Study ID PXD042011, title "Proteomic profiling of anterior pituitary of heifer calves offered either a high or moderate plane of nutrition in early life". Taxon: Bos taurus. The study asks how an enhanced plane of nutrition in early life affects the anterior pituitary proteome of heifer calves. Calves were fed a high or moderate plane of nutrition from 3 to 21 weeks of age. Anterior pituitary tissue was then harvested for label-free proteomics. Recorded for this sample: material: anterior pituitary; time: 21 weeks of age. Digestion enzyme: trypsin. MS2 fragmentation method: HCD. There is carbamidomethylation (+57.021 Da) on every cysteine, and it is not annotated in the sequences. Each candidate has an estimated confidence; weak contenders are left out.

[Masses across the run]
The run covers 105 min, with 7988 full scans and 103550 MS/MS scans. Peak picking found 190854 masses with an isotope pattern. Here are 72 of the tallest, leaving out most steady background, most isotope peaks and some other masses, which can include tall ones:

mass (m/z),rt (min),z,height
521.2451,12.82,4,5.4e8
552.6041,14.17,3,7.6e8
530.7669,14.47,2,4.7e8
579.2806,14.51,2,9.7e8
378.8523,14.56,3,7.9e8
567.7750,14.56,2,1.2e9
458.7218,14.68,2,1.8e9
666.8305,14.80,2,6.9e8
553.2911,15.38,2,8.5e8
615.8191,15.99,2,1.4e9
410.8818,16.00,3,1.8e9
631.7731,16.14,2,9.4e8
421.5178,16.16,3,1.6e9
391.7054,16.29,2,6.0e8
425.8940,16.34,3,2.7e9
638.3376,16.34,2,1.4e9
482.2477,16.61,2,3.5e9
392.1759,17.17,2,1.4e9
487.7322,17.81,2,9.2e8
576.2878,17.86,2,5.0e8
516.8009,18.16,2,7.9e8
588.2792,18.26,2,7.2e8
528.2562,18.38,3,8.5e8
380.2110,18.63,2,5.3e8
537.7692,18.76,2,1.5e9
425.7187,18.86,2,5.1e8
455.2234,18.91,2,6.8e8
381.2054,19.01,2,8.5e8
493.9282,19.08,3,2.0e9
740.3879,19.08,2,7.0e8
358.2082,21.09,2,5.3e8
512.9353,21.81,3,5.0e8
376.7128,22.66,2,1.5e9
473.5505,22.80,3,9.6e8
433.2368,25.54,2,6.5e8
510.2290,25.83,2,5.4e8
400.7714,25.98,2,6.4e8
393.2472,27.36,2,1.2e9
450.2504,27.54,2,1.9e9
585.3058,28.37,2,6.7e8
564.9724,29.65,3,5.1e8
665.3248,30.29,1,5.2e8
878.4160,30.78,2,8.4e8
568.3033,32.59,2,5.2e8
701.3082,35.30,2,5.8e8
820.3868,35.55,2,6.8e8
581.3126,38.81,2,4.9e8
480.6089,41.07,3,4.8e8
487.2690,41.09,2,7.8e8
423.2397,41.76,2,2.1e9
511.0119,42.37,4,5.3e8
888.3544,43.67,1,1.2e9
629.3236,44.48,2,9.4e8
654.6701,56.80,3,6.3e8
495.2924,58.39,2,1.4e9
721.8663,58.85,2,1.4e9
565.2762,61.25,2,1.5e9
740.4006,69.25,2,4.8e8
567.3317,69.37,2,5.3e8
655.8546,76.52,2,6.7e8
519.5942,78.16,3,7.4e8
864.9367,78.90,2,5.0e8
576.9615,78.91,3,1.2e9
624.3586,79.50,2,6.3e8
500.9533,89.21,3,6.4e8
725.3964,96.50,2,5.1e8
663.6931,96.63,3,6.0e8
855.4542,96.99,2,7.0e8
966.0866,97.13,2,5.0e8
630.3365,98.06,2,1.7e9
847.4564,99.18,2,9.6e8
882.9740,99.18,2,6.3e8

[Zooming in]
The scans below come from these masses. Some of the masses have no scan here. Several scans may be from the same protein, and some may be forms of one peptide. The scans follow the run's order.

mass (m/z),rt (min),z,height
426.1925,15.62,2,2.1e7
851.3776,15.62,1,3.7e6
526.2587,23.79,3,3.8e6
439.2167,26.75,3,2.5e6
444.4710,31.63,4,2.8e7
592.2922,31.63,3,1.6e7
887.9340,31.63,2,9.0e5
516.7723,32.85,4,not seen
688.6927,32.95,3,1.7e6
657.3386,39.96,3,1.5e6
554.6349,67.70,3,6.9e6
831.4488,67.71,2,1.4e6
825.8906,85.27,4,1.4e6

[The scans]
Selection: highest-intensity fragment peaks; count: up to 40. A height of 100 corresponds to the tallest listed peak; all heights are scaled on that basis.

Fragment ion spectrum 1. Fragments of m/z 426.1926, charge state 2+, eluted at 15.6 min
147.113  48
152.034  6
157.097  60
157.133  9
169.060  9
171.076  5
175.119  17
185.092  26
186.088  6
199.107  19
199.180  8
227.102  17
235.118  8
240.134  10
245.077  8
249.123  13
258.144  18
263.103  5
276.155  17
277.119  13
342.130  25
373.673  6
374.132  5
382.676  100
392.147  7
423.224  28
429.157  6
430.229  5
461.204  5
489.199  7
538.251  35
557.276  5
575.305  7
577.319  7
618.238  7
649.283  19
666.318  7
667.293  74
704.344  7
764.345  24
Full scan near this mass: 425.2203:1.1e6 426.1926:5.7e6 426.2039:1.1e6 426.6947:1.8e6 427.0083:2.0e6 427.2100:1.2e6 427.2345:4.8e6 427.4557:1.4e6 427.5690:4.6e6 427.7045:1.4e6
Proposed sequence: SPEDFEK, probability 99%
Annotation:
382.676 → y(6)++
667.293 → y(5)
157.097 → a(2)
147.113 → y(1)
538.251 → y(4)
423.224 → y(3)
185.092 → b(2)
342.130 → internal-PED
764.345 → y(6)
649.283 → y(5)-H2O
199.107 → internal-PE-CO
258.144 → y(2)-H2O
227.102 → internal-PE
276.155 → y(2)
249.123 → internal-FE-CO
277.119 → internal-FE
245.077 → internal-ED
392.147 → internal-EDF
618.238 → internal-PEDFE
489.199 → internal-PEDF
373.673 → y(6)-H2O++
429.157 → b(4)
374.132 → internal-EDF-H2O
263.103 → internal-DF

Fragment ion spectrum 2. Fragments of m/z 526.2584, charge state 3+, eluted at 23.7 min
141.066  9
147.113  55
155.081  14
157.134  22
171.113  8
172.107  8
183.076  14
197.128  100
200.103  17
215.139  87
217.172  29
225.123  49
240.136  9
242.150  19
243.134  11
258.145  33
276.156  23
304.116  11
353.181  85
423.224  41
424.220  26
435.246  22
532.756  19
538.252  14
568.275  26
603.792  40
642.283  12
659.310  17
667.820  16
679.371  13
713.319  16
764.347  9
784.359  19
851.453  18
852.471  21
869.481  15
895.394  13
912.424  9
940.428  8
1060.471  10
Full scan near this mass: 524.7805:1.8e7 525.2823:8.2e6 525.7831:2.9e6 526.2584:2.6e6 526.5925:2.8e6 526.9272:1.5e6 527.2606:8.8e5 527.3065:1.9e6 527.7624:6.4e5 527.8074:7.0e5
Relative to scan 1, this peptide measures about 725.38 Da heavier. The peaks in common include scan 1's y(1), y(2), y(3), y(4) and y(6).
Proposed sequence: ELQAAGRSPEDFEK, probability 99%
Annotation:
215.139 → a(2)
353.181 → b(3)-H2O
147.113 → y(1)
225.123 → b(2)-H2O
423.224 → y(3)
603.792 → y(11)++
258.145 → y(2)-H2O
424.220 → b(4)-H2O
568.275 → y(10)++
276.156 → y(2)
532.756 → y(9)++
242.150 → internal-LQ
659.310 → y(12)-NH3++
200.103 → internal-QA
667.820 → y(12)++
538.252 → y(4)
243.134 → b(2)
764.347 → y(6)
172.107 → internal-QA-CO

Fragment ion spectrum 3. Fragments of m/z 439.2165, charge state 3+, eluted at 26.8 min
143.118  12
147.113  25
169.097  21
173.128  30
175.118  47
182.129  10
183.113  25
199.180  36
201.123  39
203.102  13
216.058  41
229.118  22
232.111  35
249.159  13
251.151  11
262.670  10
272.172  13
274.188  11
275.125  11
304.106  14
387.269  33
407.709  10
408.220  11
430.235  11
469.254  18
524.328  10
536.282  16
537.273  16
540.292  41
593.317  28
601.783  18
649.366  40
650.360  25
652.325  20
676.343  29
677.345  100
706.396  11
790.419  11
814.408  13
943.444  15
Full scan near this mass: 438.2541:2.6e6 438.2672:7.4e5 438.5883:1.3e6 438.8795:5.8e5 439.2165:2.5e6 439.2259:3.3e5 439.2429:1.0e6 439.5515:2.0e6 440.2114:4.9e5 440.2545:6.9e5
Proposed sequence: ICVEHHAFFR, probability 99%
Annotation:
677.345 → y(5)
175.118 → y(1)
540.292 → y(4)
601.783 → y(9)++
469.254 → y(3)
943.444 → y(7)
814.408 → y(6)
407.709 → y(6)++

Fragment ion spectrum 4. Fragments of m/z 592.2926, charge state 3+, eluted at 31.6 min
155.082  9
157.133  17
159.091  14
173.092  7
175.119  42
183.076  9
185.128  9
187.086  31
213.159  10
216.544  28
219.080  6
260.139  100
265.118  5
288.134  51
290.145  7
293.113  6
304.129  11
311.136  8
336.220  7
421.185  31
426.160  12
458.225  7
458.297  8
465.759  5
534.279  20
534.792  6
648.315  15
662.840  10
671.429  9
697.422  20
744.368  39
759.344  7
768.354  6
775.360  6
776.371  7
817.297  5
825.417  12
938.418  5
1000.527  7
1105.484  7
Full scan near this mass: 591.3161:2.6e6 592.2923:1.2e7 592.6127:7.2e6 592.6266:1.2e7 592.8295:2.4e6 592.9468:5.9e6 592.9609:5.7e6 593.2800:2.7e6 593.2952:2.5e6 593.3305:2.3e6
Proposed sequence: TWYEQHGSDLNLRR, probability 90%
Annotation:
260.139 → a(2)
288.134 → b(2)
175.119 → y(1)
744.368 → y(12)++
159.091 → imm. W
662.840 → y(11)++
671.429 → y(5)
336.220 → y(5)++
293.113 → internal-YE
265.118 → internal-YE-CO
465.759 → y(8)++

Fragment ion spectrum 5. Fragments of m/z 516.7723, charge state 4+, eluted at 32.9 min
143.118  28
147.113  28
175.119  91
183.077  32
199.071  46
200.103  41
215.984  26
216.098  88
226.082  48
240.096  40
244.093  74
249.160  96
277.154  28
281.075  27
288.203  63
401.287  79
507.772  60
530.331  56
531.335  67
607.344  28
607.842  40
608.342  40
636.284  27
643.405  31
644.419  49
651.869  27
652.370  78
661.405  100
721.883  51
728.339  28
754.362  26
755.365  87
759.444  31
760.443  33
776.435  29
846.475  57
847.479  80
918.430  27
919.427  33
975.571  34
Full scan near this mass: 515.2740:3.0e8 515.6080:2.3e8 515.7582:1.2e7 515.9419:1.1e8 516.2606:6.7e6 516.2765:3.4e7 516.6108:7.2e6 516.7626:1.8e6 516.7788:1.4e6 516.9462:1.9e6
Proposed sequence: IMRPDDANVAGNVHGGTVLK, probability 60%; else none of these, probability 40%
Annotation:
147.113 → y(1)
728.339 → b(6)

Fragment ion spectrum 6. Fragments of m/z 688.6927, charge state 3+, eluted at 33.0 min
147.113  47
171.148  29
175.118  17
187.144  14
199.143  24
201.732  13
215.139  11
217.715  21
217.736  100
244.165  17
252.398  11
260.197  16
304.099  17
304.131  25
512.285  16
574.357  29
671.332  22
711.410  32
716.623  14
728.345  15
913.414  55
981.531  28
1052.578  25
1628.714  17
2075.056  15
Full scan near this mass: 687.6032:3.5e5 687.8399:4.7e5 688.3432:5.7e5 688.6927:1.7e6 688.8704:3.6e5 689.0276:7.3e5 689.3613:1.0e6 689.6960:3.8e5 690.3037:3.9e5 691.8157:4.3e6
Proposed sequence: IMRPDDANVAGNVHGGTVLK, probability 90%
Annotation:
913.414 → b(8)
147.113 → y(1)
711.410 → y(7)
574.357 → y(6)
981.531 → y(10)
1052.578 → y(11)
260.197 → y(2)
728.345 → b(6)

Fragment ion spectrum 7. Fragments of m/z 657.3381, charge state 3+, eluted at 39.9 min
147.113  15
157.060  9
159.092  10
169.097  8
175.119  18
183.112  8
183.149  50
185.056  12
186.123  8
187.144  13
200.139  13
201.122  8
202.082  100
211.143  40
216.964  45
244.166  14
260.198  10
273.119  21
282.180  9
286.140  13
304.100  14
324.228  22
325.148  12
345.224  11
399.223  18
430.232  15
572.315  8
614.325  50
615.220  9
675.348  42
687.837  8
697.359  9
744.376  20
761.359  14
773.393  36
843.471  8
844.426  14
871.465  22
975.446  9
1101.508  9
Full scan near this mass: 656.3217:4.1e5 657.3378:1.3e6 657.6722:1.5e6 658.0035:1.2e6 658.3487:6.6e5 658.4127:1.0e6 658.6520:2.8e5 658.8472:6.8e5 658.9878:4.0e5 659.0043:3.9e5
Proposed sequence: SNAPILVDGKDVM[Oxidation]PEVNR, probability 90%
Annotation:
202.082 → b(2)
614.325 → y(5)
324.228 → internal-PIL
273.119 → b(3)
744.376 → y(13)++
175.119 → y(1)
761.359 → y(6)
185.056 → b(2)-NH3
975.446 → y(8)
282.180 → internal-API
697.359 → y(6)-CH4SO
687.837 → y(12)++

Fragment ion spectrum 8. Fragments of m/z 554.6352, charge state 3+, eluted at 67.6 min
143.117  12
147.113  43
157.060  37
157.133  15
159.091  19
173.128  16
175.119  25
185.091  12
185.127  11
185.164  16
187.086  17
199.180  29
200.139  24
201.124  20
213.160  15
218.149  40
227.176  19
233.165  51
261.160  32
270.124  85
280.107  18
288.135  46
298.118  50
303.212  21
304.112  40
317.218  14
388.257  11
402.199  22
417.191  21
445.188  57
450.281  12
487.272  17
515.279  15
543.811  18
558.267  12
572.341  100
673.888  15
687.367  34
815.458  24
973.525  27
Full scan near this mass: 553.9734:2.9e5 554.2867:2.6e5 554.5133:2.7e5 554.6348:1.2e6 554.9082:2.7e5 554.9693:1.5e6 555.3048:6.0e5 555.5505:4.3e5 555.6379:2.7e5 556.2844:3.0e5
Proposed sequence: EWFLLSAKDPSAVAK, probability 99%
Annotation:
572.341 → y(6)
445.188 → b(3)-H2O
233.165 → internal-FL-CO
298.118 → b(2)-H2O
288.135 → a(2)
147.113 → y(1)
218.149 → y(2)
687.367 → y(7)
261.160 → internal-FL
199.180 → internal-LL-CO
973.525 → y(10)
815.458 → y(8)
200.139 → y(2)-H2O
402.199 → internal-SAKD
201.124 → y(2)-NH3
227.176 → internal-LL
159.091 → imm. W
543.811 → y(11)++
487.272 → y(10)++
673.888 → y(13)++
317.218 → y(3)
558.267 → b(4)-H2O
185.091 → internal-PS
388.257 → y(4)

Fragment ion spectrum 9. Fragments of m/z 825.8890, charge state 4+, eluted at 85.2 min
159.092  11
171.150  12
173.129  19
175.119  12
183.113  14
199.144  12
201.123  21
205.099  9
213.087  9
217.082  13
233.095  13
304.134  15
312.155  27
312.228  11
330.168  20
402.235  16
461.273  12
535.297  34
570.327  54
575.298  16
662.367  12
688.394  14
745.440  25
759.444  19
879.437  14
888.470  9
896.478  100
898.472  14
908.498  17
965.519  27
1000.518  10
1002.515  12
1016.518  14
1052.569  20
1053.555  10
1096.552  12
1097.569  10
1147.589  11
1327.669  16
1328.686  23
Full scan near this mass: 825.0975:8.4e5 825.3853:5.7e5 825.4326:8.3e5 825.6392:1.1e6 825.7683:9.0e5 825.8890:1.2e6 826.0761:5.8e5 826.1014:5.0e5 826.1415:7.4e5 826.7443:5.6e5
Proposed sequence: VHGQLPLYGMTMEESEEEWGVPHCLTLR picked at isotope +2, probability 90%
Annotation:
896.478 → y(7)
535.297 → b(5)
965.519 → b(9)
745.440 → b(7)
1052.569 → y(9)
908.498 → b(8)
662.367 → y(5)
1096.552 → b(10)
175.119 → y(1)
159.092 → imm. W

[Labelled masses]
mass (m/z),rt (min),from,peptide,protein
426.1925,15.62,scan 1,SPEDFEK,GPI
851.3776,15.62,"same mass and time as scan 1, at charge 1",SPEDFEK,GPI
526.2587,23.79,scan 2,ELQAAGRSPEDFEK,GPI
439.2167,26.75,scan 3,ICVEHHAFFR,FARP1
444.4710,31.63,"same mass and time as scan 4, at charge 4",TWYEQHGSDLNLRR,GPI
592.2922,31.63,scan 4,TWYEQHGSDLNLRR,GPI
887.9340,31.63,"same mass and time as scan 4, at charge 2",TWYEQHGSDLNLRR,GPI
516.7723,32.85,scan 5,IMRPDDANVAGNVHGGTVLK (uncertain),"ACOT7, if the peptide is right"
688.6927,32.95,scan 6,IMRPDDANVAGNVHGGTVLK,ACOT7
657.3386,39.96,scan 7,SNAPILVDGKDVM[Oxidation]PEVNR,GPI
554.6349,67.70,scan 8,EWFLLSAKDPSAVAK,GPI
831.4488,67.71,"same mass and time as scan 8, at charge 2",EWFLLSAKDPSAVAK,GPI
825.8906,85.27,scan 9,VHGQLPLYGMTMEESEEEWGVPHCLTLR picked at isotope +2,FARP1

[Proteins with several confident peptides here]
- Scans 1, 2, 4, 7 and 8: 5 peptides of Glucose-6-phosphate isomerase (GPI, Q3ZBD7). These scans cover residues 15-28, 107-124, 227-241 and 448-461 of its 557 residues.
- Scans 3 and 9: 2 peptides of FERM, ARHGEF and pleckstrin domain-containing protein 1 (FARP1, A0ABI0P3S2). These scans cover residues 308-317 and 821-848 of its 1064 residues.